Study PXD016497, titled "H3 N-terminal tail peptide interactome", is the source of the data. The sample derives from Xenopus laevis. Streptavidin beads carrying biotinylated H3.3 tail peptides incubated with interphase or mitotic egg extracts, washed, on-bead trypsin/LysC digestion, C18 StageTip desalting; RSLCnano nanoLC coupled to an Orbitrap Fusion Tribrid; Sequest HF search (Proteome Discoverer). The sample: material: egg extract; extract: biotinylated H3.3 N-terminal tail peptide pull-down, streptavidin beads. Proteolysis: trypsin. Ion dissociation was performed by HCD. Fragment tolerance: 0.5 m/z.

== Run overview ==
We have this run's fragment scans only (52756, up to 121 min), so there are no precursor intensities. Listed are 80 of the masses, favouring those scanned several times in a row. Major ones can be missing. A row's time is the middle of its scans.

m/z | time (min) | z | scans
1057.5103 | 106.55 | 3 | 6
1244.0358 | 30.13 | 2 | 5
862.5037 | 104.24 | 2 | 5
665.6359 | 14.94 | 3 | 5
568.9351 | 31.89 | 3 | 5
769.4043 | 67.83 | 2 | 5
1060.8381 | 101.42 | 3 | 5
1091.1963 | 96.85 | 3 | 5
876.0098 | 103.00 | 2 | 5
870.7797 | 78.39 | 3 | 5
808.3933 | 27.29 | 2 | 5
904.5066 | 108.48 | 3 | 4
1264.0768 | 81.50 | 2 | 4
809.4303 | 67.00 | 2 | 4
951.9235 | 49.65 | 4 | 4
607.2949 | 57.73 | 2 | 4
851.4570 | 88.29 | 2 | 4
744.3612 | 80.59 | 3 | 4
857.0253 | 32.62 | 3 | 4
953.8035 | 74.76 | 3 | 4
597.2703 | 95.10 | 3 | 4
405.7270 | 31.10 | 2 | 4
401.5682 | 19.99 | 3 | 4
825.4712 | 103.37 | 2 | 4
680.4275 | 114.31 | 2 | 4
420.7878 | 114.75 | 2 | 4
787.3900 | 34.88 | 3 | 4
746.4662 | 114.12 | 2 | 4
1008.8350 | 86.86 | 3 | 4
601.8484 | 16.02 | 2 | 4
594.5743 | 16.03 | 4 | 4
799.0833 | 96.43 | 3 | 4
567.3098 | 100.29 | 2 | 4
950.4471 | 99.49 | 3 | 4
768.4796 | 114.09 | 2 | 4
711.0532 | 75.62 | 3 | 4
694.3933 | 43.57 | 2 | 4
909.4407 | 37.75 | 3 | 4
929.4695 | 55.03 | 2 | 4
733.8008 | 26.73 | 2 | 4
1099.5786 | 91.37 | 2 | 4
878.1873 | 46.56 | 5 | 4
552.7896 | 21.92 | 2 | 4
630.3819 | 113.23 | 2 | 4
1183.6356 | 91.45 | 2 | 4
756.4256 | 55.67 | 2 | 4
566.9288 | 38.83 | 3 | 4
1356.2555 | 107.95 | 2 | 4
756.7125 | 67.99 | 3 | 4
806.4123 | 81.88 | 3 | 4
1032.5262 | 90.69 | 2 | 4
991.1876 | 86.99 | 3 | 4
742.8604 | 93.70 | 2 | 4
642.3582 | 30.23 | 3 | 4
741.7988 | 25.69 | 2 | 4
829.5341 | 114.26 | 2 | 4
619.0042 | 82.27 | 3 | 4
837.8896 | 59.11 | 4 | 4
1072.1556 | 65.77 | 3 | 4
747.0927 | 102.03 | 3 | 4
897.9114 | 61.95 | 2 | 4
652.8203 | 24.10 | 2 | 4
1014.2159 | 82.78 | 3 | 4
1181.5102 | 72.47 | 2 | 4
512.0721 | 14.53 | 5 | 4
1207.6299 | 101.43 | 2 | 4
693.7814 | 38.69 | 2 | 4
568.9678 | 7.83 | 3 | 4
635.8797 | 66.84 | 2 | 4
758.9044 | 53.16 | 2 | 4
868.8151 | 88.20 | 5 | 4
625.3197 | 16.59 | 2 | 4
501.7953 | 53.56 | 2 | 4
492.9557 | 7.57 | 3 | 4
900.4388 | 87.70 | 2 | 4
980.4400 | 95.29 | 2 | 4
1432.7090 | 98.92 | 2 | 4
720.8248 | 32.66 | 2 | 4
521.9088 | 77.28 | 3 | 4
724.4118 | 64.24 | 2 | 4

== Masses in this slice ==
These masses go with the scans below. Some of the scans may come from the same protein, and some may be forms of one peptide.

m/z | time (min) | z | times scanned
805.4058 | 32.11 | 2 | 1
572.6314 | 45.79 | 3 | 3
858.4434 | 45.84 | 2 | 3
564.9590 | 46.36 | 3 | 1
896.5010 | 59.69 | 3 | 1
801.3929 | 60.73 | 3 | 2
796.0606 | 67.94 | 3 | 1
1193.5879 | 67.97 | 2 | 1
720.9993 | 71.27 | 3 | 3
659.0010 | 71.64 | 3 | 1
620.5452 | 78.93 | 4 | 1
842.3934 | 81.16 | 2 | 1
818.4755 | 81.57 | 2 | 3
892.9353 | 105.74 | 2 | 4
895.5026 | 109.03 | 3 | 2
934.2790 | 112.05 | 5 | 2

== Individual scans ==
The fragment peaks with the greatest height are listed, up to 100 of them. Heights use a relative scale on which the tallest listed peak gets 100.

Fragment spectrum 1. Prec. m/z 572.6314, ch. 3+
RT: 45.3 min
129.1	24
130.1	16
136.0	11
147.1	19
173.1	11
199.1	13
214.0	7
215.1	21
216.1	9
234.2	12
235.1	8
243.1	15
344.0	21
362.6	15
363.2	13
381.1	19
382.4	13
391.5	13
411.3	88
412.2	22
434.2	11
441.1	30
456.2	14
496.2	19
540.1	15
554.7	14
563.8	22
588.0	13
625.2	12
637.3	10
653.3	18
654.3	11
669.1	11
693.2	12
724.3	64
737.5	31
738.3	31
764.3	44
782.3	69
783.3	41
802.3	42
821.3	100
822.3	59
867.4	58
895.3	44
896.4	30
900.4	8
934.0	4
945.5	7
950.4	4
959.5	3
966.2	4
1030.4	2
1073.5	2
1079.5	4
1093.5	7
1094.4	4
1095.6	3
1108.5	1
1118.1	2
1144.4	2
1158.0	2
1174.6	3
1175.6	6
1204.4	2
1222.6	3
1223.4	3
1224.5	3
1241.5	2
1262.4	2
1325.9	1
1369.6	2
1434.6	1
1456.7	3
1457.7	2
Ranked matches:
1. IEGRPGATLPPMDFSK (almost certain, 99%)
Source protein: a variant or close relative of Pyruvate carboxylase (LOC108715122, A0A1L8GCZ4)
Annotation: y7 = 821.3 | y7^2 = 411.3 | b8 = 782.3 | y6 = 724.3 | y7 13C = 822.3 | b9 = 895.3 | b8-H2O = 764.3 | y15^2 = 802.3 | b8 13C = 783.3 | y14^2 = 737.5 | b9 13C = 896.4 | y1-H2O = 129.1 | a2 = 215.1 | y4 = 496.2 | y1 = 147.1 | y3 = 381.1 | a7 = 653.3 | y6^2 = 362.6 | b2 = 243.1 | b4 = 456.2 | b8^2 = 391.5 | y2 = 234.2 | y14-NH3 = 1456.7 | y14-NH3 13C = 1457.7

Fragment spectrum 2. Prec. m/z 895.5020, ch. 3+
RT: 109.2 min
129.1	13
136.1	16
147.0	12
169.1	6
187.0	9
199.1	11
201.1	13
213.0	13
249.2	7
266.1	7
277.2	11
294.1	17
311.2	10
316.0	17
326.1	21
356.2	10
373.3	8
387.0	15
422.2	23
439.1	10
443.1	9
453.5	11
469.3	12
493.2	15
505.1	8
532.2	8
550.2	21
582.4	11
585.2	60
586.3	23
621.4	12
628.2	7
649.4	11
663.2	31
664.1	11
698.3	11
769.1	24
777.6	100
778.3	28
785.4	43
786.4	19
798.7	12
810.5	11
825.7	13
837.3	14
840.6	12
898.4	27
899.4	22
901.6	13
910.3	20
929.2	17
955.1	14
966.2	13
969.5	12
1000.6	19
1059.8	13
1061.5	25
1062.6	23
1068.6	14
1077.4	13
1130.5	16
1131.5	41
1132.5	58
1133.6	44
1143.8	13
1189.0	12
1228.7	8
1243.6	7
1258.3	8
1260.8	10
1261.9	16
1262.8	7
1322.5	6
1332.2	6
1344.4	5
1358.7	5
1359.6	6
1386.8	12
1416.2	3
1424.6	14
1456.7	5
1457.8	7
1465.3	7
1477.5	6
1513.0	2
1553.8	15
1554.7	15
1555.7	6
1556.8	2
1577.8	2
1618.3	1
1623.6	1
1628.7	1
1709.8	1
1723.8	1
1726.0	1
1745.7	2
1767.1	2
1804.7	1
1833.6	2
Ranked matches:
1. ADEAYLIGKGLPPVQAYLSIPDIIK (almost certain, 99%)
Source protein: a variant or close relative of Pyruvate carboxylase (LOC108715122, A0A1L8GCZ4)
Annotation: y14^2 = 777.6 | y5 = 585.2 | y10 = 1132.5 | y10 13C = 1133.6 | y7 = 785.4 | b11 = 1131.5 | b6 = 663.2 | y8 = 898.4 | y9 = 1061.5 | y5 13C = 586.3 | b5 = 550.2 | y7 13C = 786.4 | b3 = 316.0 | imm Y = 136.1 | b4 = 387.0 | y14 13C = 1554.7 | y14 = 1553.8 | b14 = 1424.6 | y18^2 = 955.1 | y20^2 = 1068.6 | y1 = 147.0 | y6 = 698.3 | b6 13C = 664.1 | b24-H2O^2 or y11 = 1260.8 | y3-NH3 = 356.2 | b2 or y3^2 = 187.0 | b12 = 1228.7 | y3 = 373.3 | y11-NH3 = 1243.6 | b2-H2O = 169.1 | y12 = 1359.6 | y13 = 1456.7 | y16 = 1723.8

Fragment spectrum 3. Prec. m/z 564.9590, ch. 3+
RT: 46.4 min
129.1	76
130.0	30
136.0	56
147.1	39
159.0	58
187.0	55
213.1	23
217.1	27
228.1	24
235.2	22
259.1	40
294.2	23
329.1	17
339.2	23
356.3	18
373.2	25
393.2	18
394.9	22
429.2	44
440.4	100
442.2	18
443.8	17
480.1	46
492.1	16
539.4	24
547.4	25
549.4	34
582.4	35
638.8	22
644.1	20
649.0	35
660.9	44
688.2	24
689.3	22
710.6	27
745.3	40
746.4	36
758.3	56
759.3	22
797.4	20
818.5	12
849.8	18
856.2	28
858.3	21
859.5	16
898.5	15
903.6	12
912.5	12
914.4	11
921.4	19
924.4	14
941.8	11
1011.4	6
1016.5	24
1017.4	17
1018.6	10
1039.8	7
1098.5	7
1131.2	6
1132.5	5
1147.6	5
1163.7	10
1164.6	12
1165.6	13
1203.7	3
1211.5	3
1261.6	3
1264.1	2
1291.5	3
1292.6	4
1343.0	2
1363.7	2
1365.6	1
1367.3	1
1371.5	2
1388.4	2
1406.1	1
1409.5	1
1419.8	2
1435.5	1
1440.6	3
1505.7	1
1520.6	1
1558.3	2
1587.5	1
Ranked matches:
1. TGEEIFGTIGMKPNAK (almost certain, 99%)
Source protein: Protein arginine N-methyltransferase 1-A (prmt1-a, Q8AV13)
Annotation: y1-H2O = 129.1 | b2 = 159.0 | y9^2 = 480.1 | y4 = 429.2 | y7 = 745.3 | y1 = 147.1 | y11^2 = 582.4 | y7^2 = 373.2 | y10 = 1016.5 | y12^2 = 638.8 | y8 = 858.3 | y10 13C = 1017.4 | y11 = 1163.7

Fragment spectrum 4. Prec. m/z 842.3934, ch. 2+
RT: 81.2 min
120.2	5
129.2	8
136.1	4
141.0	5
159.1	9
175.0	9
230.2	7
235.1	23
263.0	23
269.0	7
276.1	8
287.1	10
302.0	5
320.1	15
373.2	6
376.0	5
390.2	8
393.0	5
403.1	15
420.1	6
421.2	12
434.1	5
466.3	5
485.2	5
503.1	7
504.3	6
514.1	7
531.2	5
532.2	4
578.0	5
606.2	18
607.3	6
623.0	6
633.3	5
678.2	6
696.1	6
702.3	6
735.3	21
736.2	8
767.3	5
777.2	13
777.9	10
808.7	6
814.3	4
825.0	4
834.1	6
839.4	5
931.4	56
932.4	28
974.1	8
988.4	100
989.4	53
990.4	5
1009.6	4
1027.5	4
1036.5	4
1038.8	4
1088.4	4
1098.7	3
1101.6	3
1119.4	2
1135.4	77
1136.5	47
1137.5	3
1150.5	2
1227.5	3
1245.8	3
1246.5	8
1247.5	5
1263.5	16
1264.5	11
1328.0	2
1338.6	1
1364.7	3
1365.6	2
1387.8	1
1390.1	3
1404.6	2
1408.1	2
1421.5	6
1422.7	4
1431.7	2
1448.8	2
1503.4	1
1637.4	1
Ranked matches:
1. DFGTQFGPVECLNTR (almost certain, 99%)
Source protein: a variant or close relative of Pyruvate carboxylase (LOC108715122, A0A1L8GCZ4)
Annotation: y9 = 988.4 | y10 = 1135.4 | y8 = 931.4 | y9 13C = 989.4 | y10 13C = 1136.5 | b2 = 263.0 | a2 = 235.1 | y6 = 735.3 | y5 = 606.2 | y11 = 1263.5 | b4-H2O = 403.1 | b3 = 320.1 | b4 = 421.2 | y11 13C = 1264.5 | y1 = 175.0 | y11-NH3 = 1246.5 | y2 = 276.1 | y3 = 390.2 | y4 = 503.1 | y13 = 1421.5 | b6-H2O = 678.2 | b6 = 696.1 | y3-NH3 = 373.2 | y5 13C = 607.3 | a4 = 393.0 | y8^2 = 466.3 | y11-NH3 13C = 1247.5 | y4-H2O = 485.2 | b5-H2O = 531.2 | b3-H2O = 302.0 | y13 13C = 1422.7 | y12 = 1364.7 | y12 13C = 1365.6 | y13-NH3 = 1404.6

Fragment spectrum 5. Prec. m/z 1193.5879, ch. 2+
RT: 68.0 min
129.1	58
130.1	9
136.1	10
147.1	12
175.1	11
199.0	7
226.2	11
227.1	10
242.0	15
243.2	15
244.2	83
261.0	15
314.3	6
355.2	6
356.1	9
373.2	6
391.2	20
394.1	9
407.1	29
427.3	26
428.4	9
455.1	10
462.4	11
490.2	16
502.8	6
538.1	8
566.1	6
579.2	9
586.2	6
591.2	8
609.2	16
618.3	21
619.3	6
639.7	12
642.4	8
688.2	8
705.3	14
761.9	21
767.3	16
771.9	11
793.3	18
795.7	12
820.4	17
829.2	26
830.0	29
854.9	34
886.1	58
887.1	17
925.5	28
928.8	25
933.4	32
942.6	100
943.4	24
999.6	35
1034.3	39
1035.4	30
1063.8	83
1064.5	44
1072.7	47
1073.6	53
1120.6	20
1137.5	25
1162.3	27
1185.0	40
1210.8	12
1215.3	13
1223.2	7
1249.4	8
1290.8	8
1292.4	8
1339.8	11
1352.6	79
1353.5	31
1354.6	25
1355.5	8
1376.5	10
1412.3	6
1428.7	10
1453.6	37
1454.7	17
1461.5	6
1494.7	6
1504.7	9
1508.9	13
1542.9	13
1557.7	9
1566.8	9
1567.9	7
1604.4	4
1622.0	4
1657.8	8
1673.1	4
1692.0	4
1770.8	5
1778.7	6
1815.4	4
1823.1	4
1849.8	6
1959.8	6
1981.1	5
Ranked matches:
1. LKGKYDDITPEDIMSAAMYPK (almost certain, 99%)
Source protein: a variant or close relative of Pyruvate carboxylase (LOC108715122, A0A1L8GCZ4)
Annotation: y2 = 244.2 | y12 = 1352.6 | y1-H2O = 129.1 | y19^2 = 1072.7 | precursor-H2O^2 = 1185.0 | b9 = 1034.3 | y13 = 1453.6 | b8 = 933.4 | y12 13C = 1353.5 | b9 13C = 1035.4 | y3 = 407.1 | b4 = 427.3 | y20^2 = 1137.5 | b20^2 = 1120.6 | y13 13C = 1454.7 | b7 = 820.4 | y5 = 609.2 | y7 = 767.3 | b2 = 242.0 | b6 = 705.3 | y1 = 147.1 | imm Y = 136.1 | b4 13C = 428.4 | y4 = 538.1 | b6-NH3 = 688.2 | y5-H2O = 591.2 | y17 = 1959.8 | y16-H2O = 1778.7

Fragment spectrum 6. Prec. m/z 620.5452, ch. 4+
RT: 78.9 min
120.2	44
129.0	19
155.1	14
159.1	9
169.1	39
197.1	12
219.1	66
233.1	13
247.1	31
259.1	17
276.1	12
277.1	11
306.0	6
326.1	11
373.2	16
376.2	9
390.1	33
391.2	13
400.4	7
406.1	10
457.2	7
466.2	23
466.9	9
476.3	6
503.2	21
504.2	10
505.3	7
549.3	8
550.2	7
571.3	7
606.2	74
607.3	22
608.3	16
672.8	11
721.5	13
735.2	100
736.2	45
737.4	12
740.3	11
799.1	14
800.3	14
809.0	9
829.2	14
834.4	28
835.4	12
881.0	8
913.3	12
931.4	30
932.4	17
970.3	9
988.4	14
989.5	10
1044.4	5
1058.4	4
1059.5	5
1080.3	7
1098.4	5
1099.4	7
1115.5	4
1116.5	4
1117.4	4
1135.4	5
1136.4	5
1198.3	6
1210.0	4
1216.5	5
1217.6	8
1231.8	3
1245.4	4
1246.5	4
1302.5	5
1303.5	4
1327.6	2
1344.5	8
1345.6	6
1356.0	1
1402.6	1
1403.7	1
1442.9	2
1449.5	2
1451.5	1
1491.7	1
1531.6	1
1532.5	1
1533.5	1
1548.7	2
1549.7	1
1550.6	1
Against scan 4, this peptide measures about 795.38 Da heavier. Recurring here: scan 4's y3, y4, y5, y6, y8, y8^2, y9 and y10. Shifted by that mass: that scan's b2 to 1058.4 (b8 here), b3 to 1115.5 (b9 here), b4 to 1216.5 (b10 here), b6 to 1491.7 (b12 here).
Ranked matches:
1. VFEEYKDFGTQFGPVECLNTR (almost certain, 99%)
Source protein: a variant or close relative of Pyruvate carboxylase (LOC108715122, A0A1L8GCZ4)
Annotation: y6 = 735.2 | y5 = 606.2 | a2 = 219.1 | y6 13C = 736.2 | imm F = 120.2 | y3 = 390.1 | b2 = 247.1 | y8 = 931.4 | y7 = 834.4 | y8^2 = 466.2 | y5 13C = 607.3 | y4 = 503.2 | y8 13C = 932.4 | y2-NH3 = 259.1 | y3-NH3 = 373.2 | y9 = 988.4 | y8-H2O = 913.3 | y7 13C = 835.4 | y2 = 276.1 | b11^2 = 672.8 | y9 13C = 989.5 | y9-H2O = 970.3 | b3 = 376.2 | b11 = 1344.5 | b11 13C = 1345.6 | b10 = 1216.5 | y10 = 1135.4 | b9-NH3 = 1098.4 | y11-NH3 = 1246.5 | b8 = 1058.4 | b9 = 1115.5 | b13 = 1548.7 | b12 = 1491.7 | b13 13C = 1549.7

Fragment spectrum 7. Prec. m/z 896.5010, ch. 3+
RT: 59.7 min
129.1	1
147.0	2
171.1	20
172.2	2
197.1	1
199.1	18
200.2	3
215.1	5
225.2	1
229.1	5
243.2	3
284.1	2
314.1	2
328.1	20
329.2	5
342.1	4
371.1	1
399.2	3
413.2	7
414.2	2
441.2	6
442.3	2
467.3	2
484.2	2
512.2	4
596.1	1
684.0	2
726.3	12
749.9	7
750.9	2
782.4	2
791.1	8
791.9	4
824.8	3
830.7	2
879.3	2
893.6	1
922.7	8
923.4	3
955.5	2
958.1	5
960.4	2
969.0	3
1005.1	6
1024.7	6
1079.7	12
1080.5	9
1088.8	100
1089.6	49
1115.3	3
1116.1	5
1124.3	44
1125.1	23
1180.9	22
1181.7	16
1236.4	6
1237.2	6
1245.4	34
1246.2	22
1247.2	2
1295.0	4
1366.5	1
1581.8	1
Ranked matches:
1. VVEIAPAAQLDLQLRDRLTHDSVK (highly likely, 90%)
Source protein: a variant or close relative of Pyruvate carboxylase (LOC108715122, A0A1L8GCZ4)
Annotation: y19^2 = 1088.8 | y20^2 = 1124.3 | y22^2 = 1245.4 | y21^2 = 1180.9 | b3 = 328.1 | a2 = 171.1 | b2 = 199.1 | y19-H2O^2 = 1079.7 | y19^3 = 726.3 | y13^2 = 791.1 | a4 = 413.2 | y20^3 = 749.9 | b4 = 441.2 | y2-NH3 = 229.1 | b5 = 512.2 | y23^2 = 1295.0 | y20-H2O^2 = 1115.3 | y16^2 = 969.0 | y8 = 955.5 | b4 13C = 442.3 | y1 = 147.0

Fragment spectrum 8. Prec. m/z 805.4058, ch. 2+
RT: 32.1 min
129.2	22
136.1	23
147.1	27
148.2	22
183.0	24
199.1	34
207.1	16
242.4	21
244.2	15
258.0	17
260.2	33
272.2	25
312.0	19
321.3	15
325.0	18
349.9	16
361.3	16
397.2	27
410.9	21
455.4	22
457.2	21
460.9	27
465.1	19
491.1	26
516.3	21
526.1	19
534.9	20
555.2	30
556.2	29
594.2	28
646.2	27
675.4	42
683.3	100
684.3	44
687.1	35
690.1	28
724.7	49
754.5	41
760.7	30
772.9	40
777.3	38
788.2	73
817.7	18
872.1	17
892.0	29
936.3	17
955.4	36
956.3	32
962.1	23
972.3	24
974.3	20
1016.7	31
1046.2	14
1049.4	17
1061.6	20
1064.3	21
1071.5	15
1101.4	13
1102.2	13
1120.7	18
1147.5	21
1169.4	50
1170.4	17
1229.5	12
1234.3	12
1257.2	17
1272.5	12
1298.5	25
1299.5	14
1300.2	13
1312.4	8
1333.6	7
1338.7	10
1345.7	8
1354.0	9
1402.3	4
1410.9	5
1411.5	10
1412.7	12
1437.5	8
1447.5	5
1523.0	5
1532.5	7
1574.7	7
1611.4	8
Ranked matches:
1. TPIEDVNSAPPEGGVK (highly likely, 90%)
Source protein: Protein arginine N-methyltransferase 1-A (prmt1-a, Q8AV13)
Annotation: y7 = 683.3 | y12 = 1169.4 | y7 13C = 684.3 | y8 = 754.5 | y10 = 955.4 | b2 = 199.1 | b5 = 556.2 | y1 = 147.1 | y13 = 1298.5 | b3 = 312.0 | y12 13C = 1170.4 | y13 13C = 1299.5 | y14 = 1411.5

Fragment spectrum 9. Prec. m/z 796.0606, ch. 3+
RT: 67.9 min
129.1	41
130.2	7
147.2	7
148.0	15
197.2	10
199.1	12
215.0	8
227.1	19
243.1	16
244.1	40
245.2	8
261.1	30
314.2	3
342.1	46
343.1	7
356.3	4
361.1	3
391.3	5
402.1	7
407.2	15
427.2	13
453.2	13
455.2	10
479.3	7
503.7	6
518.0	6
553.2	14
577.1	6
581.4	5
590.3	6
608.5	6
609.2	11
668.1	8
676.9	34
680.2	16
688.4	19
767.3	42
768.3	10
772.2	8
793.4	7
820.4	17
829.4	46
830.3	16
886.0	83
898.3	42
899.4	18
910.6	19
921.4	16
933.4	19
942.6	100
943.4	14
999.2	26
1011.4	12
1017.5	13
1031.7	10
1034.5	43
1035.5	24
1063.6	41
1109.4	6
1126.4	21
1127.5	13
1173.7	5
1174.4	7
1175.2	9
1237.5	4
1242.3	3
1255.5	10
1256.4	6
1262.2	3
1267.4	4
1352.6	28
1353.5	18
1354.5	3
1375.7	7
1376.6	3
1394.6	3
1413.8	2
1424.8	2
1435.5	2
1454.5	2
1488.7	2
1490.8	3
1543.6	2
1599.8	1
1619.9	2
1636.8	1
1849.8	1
The same neutral mass as scan 5, in a different charge state and at about the same time. The peaks in common include that scan's b8, b9, y1, y2, y3, y5, y7 and y12.
Ranked matches:
1. LKGKYDDITPEDIMSAAMYPK (almost certain, 99%)
Source protein: a variant or close relative of Pyruvate carboxylase (LOC108715122, A0A1L8GCZ4)
Annotation: b9 = 1034.5 | y7 = 767.3 | y8 = 898.3 | y1-H2O = 129.1 | y2 = 244.1 | y12^2 = 676.9 | y12 = 1352.6 | b9 13C = 1035.5 | y10 = 1126.4 | b8 = 933.4 | y2-NH3 = 227.1 | b12^2 = 688.4 | y12 13C = 1353.5 | y8 13C = 899.4 | b7 = 820.4 | y6 = 680.2 | y3 = 407.2 | b4 = 427.2 | y10 13C = 1127.5 | b9-NH3 = 1017.5 | y9 = 1011.4 | y5 = 609.2 | y7 13C = 768.3 | y11 = 1255.5 | b12 = 1375.7 | y1 = 147.2 | b5 = 590.3 | y10-NH3 = 1109.4 | y11 13C = 1256.4 | b9^2 = 518.0 | y11-H2O = 1237.5 | b12 13C = 1376.6 | b13 = 1488.7

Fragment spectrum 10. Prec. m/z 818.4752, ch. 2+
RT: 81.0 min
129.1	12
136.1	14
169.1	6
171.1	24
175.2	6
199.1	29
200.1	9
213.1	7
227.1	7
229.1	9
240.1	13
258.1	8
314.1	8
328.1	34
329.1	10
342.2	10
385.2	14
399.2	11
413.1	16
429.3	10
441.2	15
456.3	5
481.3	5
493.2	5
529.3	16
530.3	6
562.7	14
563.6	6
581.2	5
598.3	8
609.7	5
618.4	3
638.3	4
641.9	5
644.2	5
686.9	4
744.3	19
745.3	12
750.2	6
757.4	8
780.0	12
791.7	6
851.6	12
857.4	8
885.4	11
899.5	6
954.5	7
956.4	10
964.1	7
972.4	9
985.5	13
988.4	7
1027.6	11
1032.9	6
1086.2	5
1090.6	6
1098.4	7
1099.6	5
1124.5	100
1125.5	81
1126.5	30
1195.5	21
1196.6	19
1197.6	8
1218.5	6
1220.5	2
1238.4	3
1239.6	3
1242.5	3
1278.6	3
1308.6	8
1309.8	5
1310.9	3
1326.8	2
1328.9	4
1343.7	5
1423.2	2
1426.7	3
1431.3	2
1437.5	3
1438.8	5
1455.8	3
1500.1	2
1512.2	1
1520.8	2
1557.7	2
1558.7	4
Compared with scan 7, the neutral mass is about 1051.55 Da lighter. Recurring here: that scan's b2, b3 and b4. Moved by the same mass, divided by the ion's charge: that scan's y19^2 to 562.7 (y10^2 here), y20^2 to 598.3 (y11^2 here).
Ranked matches:
1. VVEIAPAAQLDLQLR (almost certain, 99%)
Source protein: a variant or close relative of Pyruvate carboxylase (LOC108715122, A0A1L8GCZ4)
Annotation: y10 = 1124.5 | y10 13C = 1125.5 | b3 = 328.1 | b2 = 199.1 | a2 = 171.1 | y11 = 1195.5 | y11 13C = 1196.6 | a4 = 413.1 | y4 = 529.3 | b4 = 441.2 | y10^2 = 562.7 | y7 = 885.4 | y3-NH3 = 399.2 | y9 = 1027.6 | y8 = 956.4 | y12 = 1308.6 | y6 = 757.4 | y11^2 = 598.3 | y1 = 175.2 | b11-NH3 = 1090.6 | y4 13C = 530.3 | y5 = 644.2 | y12 13C = 1309.8

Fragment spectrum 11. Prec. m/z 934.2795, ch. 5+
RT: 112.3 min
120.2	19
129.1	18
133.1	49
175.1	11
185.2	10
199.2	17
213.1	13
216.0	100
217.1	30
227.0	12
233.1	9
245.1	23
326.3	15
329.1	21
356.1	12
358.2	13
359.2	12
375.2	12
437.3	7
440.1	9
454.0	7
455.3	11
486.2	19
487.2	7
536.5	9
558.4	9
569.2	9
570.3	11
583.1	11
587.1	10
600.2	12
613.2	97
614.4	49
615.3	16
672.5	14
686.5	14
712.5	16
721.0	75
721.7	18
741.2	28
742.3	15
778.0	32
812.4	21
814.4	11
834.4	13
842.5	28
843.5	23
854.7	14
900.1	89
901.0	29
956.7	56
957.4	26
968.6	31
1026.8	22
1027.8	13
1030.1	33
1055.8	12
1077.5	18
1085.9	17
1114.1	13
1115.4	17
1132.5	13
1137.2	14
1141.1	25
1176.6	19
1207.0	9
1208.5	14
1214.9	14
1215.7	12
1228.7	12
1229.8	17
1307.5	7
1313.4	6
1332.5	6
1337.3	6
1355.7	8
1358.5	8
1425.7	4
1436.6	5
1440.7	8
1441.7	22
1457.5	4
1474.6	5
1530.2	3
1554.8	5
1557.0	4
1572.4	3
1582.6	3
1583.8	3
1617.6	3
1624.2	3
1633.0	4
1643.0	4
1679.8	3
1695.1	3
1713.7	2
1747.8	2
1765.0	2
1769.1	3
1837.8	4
Ranked matches:
1. TNIPFLQNVLNNNQFLHGTVDTQFIDENPDLFNLKPVQNR (almost certain, 99%)
Source protein: a variant or close relative of Pyruvate carboxylase (LOC108715122, A0A1L8GCZ4)
Annotation: b2 = 216.0 | y5 = 613.2 | y15^2 = 900.1 | y12^2 = 721.0 | y16^2 = 956.7 | y5 13C = 614.4 | y17^2 = 1030.1 | y13^2 = 778.0 | y8 = 968.6 | y6 = 741.2 | y14^2 = 842.5 | b3 = 329.1 | imm F = 120.2 | y30^3 = 1176.6 | y9 = 1115.4 | y6 13C = 742.3 | b6 = 686.5 | y11^2 = 672.5 | y7 = 854.7 | y10 = 1228.7 | b7 = 814.4 | y1 = 175.1 | y9^2 = 558.4 | y12 = 1440.7 | y13 = 1554.8

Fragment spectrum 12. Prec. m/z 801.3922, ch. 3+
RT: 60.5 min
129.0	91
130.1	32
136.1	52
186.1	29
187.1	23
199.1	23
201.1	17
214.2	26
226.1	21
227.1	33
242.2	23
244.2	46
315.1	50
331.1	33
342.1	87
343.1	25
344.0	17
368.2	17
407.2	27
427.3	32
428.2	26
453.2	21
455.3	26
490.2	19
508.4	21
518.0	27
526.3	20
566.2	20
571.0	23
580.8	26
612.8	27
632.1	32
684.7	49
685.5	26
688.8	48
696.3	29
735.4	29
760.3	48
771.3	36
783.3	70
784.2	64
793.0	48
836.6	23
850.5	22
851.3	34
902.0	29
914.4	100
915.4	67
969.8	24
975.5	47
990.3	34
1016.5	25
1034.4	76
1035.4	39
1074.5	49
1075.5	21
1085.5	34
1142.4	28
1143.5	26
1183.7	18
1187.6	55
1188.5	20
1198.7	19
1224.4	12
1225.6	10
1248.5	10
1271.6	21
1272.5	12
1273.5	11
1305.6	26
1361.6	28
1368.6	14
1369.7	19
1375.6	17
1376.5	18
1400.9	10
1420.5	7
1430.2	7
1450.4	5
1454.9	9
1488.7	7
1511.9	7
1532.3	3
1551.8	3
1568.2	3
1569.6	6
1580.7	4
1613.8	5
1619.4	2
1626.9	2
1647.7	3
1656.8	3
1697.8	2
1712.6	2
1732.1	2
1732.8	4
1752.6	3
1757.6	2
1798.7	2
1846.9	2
Against scan 5, this peptide measures about 15.99 Da heavier. Shared peaks include scan 5's b2, b4, b9, y2 and y3. Shifted by that mass: scan 5's y7 to 783.3, y12 to 1368.6.
Ranked matches:
1. LKGKYDDITPEDIMSAAM[Oxidation]YPK (almost certain, 99%)
Source protein: a variant or close relative of Pyruvate carboxylase (LOC108715122, A0A1L8GCZ4)
Annotation: y8 = 914.4 | y1-H2O = 129.0 | b9 = 1034.4 | y7 = 783.3 | y8 13C = 915.4 | imm Y = 136.1 | y12^2 = 684.7 | b12^2 = 688.8 | y2 = 244.2 | b9 13C = 1035.4 | b4 = 427.3 | y6 = 696.3 | y13^2 = 735.4 | y10 = 1142.4 | b9^2 = 518.0 | y3 = 407.2 | a2 or b4^2 = 214.2 | b9-H2O = 1016.5 | b2 = 242.2 | y11 = 1271.6 | y2-H2O = 226.1 | b10^2 = 566.2 | b12 13C = 1376.5 | b12 = 1375.6 | y12 = 1368.6 | y11 13C = 1272.5 | b13 = 1488.7 | y15 = 1697.8

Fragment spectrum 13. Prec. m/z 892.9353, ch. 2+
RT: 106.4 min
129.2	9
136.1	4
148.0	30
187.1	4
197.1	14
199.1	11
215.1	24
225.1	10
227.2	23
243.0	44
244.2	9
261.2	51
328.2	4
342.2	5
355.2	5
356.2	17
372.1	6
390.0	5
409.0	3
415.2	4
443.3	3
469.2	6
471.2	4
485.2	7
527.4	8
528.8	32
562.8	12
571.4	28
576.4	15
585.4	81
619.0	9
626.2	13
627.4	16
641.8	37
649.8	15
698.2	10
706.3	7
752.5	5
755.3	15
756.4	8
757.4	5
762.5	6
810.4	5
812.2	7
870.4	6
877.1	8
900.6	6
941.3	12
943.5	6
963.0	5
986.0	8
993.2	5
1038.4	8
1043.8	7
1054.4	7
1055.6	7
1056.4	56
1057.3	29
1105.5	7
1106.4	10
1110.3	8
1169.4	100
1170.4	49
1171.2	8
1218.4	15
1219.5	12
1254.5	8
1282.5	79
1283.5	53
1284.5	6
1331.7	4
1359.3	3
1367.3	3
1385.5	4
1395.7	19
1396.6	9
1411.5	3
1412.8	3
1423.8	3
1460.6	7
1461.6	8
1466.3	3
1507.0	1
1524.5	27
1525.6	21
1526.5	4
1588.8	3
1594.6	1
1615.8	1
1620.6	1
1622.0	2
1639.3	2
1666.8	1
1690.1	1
Ranked matches:
1. LDM[Oxidation]HLEGEDLLLEIE (almost certain, 99%)
Source protein: a variant or close relative of Pyruvate carboxylase (LOC108715122, A0A1L8GCZ4)
Annotation: b10 = 1169.4 | b10^2 = 585.4 | b11 = 1282.5 | b9 = 1056.4 | b11 13C = 1283.5 | y2 = 261.2 | b10 13C = 1170.4 | y2-H2O = 243.0 | b11^2 = 641.8 | b9^2 = 528.8 | y1 = 148.0 | b9 13C = 1057.3 | b12 = 1395.7 | b6 = 755.3 | b10-H2O^2 = 576.4 | b5 = 626.2 | b8 = 941.3 | b12^2 = 698.2 | b12 13C = 1396.6 | b6 13C = 756.4 | b9-H2O = 1038.4 | b7 = 812.2 | y3-H2O = 372.1 | y3 = 390.0 | b8^2 = 471.2

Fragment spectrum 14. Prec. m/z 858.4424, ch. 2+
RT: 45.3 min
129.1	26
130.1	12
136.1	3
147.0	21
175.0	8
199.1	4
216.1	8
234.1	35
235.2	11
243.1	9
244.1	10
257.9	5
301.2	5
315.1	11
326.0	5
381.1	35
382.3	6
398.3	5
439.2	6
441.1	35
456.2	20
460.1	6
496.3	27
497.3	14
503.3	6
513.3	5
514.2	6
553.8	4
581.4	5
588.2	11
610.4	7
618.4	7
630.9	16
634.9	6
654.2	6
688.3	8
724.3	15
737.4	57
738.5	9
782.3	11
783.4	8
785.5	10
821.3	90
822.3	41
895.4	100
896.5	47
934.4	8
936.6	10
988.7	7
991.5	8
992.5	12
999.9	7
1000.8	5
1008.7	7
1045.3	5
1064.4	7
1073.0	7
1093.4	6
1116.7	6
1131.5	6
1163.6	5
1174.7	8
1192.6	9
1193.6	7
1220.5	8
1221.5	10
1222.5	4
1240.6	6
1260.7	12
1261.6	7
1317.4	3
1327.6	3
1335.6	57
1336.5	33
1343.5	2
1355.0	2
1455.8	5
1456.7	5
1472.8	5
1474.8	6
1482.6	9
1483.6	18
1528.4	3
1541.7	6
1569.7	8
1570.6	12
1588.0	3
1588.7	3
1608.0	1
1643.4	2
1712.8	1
Same neutral mass as scan 1, in a different charge state and at about the same time. Shared peaks include scan 1's b9, y1, y2, y3, y4, y6, y7 and y14^2.
Ranked matches:
1. IEGRPGATLPPMDFSK (almost certain, 99%)
Source protein: a variant or close relative of Pyruvate carboxylase (LOC108715122, A0A1L8GCZ4)
Annotation: b9 = 895.4 | y7 = 821.3 | b13 = 1335.6 | y14^2 = 737.4 | b9 13C = 896.5 | y7 13C = 822.3 | y2 = 234.1 | y3 = 381.1 | b13 13C = 1336.5 | y4 = 496.3 | y1-H2O = 129.1 | y1 = 147.0 | b4 = 456.2 | y12^2 = 630.9 | y6 = 724.3 | b10 = 992.5 | y12 = 1260.7 | b8 = 782.3 | b15^2 = 785.5 | a12 = 1192.6 | b2 = 243.1 | b14 = 1482.6 | b12 = 1220.5 | b15 = 1569.7 | y2-H2O = 216.1 | y8 = 934.4 | y12 13C = 1261.6 | b6 = 610.4 | a15 = 1541.7 | y3 13C = 382.3 | b4-NH3 = 439.2 | y11 = 1163.6 | y14-NH3 = 1456.7 | y14-H2O = 1455.8 | y10^2 = 553.8

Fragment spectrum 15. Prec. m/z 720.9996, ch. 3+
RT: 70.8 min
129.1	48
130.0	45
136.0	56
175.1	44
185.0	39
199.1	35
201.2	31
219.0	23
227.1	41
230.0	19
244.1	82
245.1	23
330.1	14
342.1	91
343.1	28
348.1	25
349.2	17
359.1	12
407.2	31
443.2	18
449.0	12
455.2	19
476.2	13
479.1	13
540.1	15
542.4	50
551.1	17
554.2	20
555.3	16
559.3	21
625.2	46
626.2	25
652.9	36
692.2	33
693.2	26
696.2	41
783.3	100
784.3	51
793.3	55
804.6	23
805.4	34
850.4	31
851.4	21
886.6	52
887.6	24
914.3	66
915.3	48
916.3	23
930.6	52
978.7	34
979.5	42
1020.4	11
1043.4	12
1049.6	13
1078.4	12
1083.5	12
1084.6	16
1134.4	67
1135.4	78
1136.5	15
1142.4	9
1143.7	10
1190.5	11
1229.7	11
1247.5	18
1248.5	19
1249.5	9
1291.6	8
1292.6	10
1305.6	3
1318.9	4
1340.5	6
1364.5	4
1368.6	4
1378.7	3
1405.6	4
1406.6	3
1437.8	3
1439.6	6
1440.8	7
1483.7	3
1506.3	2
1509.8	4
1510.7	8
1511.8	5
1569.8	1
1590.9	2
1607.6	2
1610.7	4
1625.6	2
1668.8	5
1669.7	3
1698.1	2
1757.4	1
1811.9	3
Relative to scan 12, the neutral mass is about 241.18 Da lighter. Shared peaks include scan 12's y2, y3, y6, y7, y8, y10 and y12. Moved by the same mass: that scan's b9 to 793.3 (b7 here), b12 to 1134.4 (b10 here), b13 to 1247.5 (b11 here).
Ranked matches:
1. GKYDDITPEDIMSAAM[Oxidation]YPK (almost certain, 99%)
Source protein: a variant or close relative of Pyruvate carboxylase (LOC108715122, A0A1L8GCZ4)
Annotation: y7 = 783.3 | y2 = 244.1 | b10 = 1134.4 | y8 = 914.3 | imm Y = 136.0 | b7 = 793.3 | y7 13C = 784.3 | y1-H2O = 129.1 | y8 13C = 915.3 | y5 = 625.2 | b3^2 = 175.1 | y6 = 696.2 | b6 = 692.2 | y3 = 407.2 | y5 13C = 626.2 | b15^2 = 804.6 | y4 = 554.2 | b11 = 1247.5 | a5 = 551.1 | y18-H2O^2 = 1043.4 | y10 = 1142.4 | y12 = 1368.6 | b12 = 1378.7 | b15 = 1607.6

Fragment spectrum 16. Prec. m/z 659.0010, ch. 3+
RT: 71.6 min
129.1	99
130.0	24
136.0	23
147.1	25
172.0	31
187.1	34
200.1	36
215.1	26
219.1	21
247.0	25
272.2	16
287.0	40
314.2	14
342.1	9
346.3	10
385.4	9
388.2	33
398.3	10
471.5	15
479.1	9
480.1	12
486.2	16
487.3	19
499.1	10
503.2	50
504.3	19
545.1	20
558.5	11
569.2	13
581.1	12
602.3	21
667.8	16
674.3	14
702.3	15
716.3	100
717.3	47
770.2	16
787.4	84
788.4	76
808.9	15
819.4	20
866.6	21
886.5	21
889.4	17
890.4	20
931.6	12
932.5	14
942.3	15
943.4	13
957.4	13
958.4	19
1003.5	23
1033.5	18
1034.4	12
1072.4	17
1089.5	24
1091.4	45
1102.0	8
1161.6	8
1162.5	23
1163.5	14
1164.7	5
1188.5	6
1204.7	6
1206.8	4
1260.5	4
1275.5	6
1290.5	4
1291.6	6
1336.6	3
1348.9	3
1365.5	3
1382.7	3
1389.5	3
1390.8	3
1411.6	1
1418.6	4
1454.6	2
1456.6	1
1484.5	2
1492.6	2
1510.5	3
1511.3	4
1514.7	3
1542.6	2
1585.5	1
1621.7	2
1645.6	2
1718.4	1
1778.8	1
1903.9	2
Ranked matches:
1. NGDLDAVKEFVAGGVDVNR (almost certain, 99%)
Source protein: Myotrophin (mtpn, Q7T0Q1)
Annotation: y7 = 716.3 | y8 = 787.4 | y4 = 503.2 | y7 13C = 717.3 | b3 = 287.0 | y3 = 388.2 | b2 = 172.0 | b10 = 1089.5 | y11 = 1162.5 | y5 = 602.3 | y9 = 886.5 | b10^2 = 545.1 | y4 13C = 504.3 | y10 = 1033.5 | b10-NH3 = 1072.4 | y4-NH3 = 486.2 | y2-NH3 = 272.2 | b9 = 942.3 | y11 13C = 1163.5 | b6-NH3 = 569.2 | y10 13C = 1034.4 | b11 = 1188.5 | y12 = 1290.5

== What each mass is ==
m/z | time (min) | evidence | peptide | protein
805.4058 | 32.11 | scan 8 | TPIEDVNSAPPEGGVK | prmt1-a
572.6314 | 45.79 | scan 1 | IEGRPGATLPPMDFSK | a variant or close relative of Pyruvate carboxylase (A0A1L8GCZ4)
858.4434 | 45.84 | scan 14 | IEGRPGATLPPMDFSK | a variant or close relative of Pyruvate carboxylase (A0A1L8GCZ4)
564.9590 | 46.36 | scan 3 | TGEEIFGTIGMKPNAK | prmt1-a
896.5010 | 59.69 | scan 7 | VVEIAPAAQLDLQLRDRLTHDSVK | a variant or close relative of Pyruvate carboxylase (A0A1L8GCZ4)
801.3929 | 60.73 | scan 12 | LKGKYDDITPEDIMSAAM[Oxidation]YPK | a variant or close relative of Pyruvate carboxylase (A0A1L8GCZ4)
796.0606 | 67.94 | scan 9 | LKGKYDDITPEDIMSAAMYPK | a variant or close relative of Pyruvate carboxylase (A0A1L8GCZ4)
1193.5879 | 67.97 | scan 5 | LKGKYDDITPEDIMSAAMYPK | a variant or close relative of Pyruvate carboxylase (A0A1L8GCZ4)
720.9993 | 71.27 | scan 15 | GKYDDITPEDIMSAAM[Oxidation]YPK | a variant or close relative of Pyruvate carboxylase (A0A1L8GCZ4)
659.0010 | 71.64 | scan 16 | NGDLDAVKEFVAGGVDVNR | mtpn
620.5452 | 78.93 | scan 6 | VFEEYKDFGTQFGPVECLNTR | a variant or close relative of Pyruvate carboxylase (A0A1L8GCZ4)
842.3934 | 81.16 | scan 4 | DFGTQFGPVECLNTR | a variant or close relative of Pyruvate carboxylase (A0A1L8GCZ4)
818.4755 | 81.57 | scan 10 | VVEIAPAAQLDLQLR | a variant or close relative of Pyruvate carboxylase (A0A1L8GCZ4)
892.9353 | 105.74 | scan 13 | LDM[Oxidation]HLEGEDLLLEIE | a variant or close relative of Pyruvate carboxylase (A0A1L8GCZ4)
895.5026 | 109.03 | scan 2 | ADEAYLIGKGLPPVQAYLSIPDIIK | a variant or close relative of Pyruvate carboxylase (A0A1L8GCZ4)
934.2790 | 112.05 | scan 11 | TNIPFLQNVLNNNQFLHGTVDTQFIDENPDLFNLKPVQNR | a variant or close relative of Pyruvate carboxylase (A0A1L8GCZ4)

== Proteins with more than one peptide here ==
- Scans 1, 2, 4, 5, 6, 7, 9, 10, 11, 12, 13, 14 and 15: 10 peptides of Pyruvate carboxylase (LOC108715122, A0A1L8GCZ4) or of its close relatives.
- Scans 3 and 8: 2 peptides of Protein arginine N-methyltransferase 1-A (prmt1-a, Q8AV13). These scans cover residues 24-39 and 325-340 of its 369 residues.